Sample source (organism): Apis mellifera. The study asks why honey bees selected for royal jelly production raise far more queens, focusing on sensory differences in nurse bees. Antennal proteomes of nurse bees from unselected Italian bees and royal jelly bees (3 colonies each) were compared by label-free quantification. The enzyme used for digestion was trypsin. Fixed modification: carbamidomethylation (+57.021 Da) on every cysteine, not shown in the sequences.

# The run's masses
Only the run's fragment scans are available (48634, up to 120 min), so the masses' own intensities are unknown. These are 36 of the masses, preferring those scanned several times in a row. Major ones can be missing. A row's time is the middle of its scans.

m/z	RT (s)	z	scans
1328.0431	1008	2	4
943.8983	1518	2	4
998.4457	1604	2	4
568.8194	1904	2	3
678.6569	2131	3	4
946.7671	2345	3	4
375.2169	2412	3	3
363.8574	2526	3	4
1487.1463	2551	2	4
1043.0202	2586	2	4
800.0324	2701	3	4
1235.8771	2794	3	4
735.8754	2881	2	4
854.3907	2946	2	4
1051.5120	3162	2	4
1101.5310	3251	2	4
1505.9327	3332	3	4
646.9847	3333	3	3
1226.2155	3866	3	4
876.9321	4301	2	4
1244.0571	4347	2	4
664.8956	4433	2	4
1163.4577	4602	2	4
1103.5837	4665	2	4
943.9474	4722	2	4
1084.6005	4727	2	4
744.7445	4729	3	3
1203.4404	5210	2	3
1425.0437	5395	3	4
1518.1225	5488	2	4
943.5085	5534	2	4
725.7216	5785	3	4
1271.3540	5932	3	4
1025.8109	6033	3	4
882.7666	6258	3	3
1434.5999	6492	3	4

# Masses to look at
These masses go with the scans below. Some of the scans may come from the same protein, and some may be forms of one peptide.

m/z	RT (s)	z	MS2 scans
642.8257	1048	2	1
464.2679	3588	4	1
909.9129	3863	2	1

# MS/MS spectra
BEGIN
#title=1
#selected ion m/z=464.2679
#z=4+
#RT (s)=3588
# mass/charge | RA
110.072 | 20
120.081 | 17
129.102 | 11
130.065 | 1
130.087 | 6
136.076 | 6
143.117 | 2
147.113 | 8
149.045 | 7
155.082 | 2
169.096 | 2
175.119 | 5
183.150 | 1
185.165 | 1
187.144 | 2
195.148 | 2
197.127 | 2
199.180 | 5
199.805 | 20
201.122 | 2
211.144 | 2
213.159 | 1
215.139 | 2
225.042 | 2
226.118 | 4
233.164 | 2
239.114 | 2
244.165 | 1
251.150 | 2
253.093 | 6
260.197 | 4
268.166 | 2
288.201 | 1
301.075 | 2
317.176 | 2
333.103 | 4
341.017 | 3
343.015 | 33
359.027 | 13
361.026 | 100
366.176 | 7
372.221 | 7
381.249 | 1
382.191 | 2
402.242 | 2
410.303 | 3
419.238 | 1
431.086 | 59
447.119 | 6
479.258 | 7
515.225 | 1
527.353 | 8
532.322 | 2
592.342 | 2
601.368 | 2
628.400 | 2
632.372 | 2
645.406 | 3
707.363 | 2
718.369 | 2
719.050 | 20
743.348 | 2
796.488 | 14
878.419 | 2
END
Ranked matches:
1. LLDHIIDTHPATPGILK | 0.99
Source protein: FGGY carbohydrate kinase domain-containing protein (LOC411100, A0A7M7R8J9)
Peak annotations: 110.07: Imm-H | 129.10: y1-H2O | 130.09: y1-NH3 | 147.11: y1 | 187.14: y3++ | 199.18: a2 | 260.20: y2 | 479.26: b4 | 527.35: y5 | 592.34: b5 | 628.40: y6 | 796.49: y8

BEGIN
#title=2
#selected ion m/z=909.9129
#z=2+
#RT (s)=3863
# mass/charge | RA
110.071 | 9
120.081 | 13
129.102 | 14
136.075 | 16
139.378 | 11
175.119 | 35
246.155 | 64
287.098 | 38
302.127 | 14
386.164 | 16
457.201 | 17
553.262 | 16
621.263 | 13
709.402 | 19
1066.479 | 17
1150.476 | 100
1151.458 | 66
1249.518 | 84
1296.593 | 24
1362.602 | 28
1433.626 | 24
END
Ranked matches:
1. GDNVAIVGELDDEMDAR | 0.99
Source protein: U6 snRNA-associated Sm-like protein LSm8 (552155, A0A7M7R8E4)
Peak annotations: 175.12: y1 | 246.16: y2 | 287.10: b3 | 386.16: b4 | 457.20: b5 | 553.26: b6-NH3 | 621.26: y5 | 1066.48: b11-NH3 | 1150.48: y10 | 1249.52: y11 | 1362.60: y12 | 1433.63: y13

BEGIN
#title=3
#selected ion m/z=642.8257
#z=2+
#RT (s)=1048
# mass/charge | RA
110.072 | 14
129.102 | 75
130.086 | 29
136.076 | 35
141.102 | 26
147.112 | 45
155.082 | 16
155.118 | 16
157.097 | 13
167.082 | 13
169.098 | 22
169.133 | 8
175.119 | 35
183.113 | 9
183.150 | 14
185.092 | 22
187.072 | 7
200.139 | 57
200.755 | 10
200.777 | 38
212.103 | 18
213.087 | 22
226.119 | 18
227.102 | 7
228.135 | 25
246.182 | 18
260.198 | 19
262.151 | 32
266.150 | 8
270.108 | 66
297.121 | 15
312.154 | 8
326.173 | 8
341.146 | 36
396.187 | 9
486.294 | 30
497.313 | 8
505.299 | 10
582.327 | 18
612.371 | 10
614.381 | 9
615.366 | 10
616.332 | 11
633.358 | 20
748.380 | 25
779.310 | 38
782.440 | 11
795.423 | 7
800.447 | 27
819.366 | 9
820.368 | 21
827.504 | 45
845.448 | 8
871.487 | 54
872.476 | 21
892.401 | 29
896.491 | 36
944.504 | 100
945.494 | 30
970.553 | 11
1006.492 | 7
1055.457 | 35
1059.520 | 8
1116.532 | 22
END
Ranked matches:
1. APGDPVN[+0.9840]QGLSTK | 0.99
Source protein: FGGY carbohydrate kinase domain-containing protein (LOC411100, A0A7M7R8J9)
Peak annotations: 129.10: y1-H2O | 130.09: y1-NH3 | 141.10: a2 | 147.11: y1 | 169.10: b2 | 226.12: b3 | 270.11: internal-PGD | 312.15: internal-DPV | 341.15: b4 | 505.30: y5 | 616.33: y6-NH3 | 633.36: y6 | 748.38: y7 | 819.37: b9-H2O | 944.50: y9 | 1059.52: y10

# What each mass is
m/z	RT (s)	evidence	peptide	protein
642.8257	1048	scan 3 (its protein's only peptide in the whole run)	APGDPVN[+0.9840]QGLSTK	FGGY carbohydrate kinase domain-containing protein (A0A7M7R8J9) (rests on one peptide)
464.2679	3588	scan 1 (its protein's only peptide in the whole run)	LLDHIIDTHPATPGILK	FGGY carbohydrate kinase domain-containing protein (A0A7M7R8J9) (rests on one peptide)
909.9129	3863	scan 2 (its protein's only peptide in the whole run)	GDNVAIVGELDDEMDAR	U6 snRNA-associated Sm-like protein LSm8 (A0A7M7R8E4) (rests on one peptide)

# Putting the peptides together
- Scans 1 and 3: 2 peptides of FGGY carbohydrate kinase domain-containing protein (LOC411100, A0A7M7R8J9). These scans cover residues 226-238 and 329-345 of its 547 residues.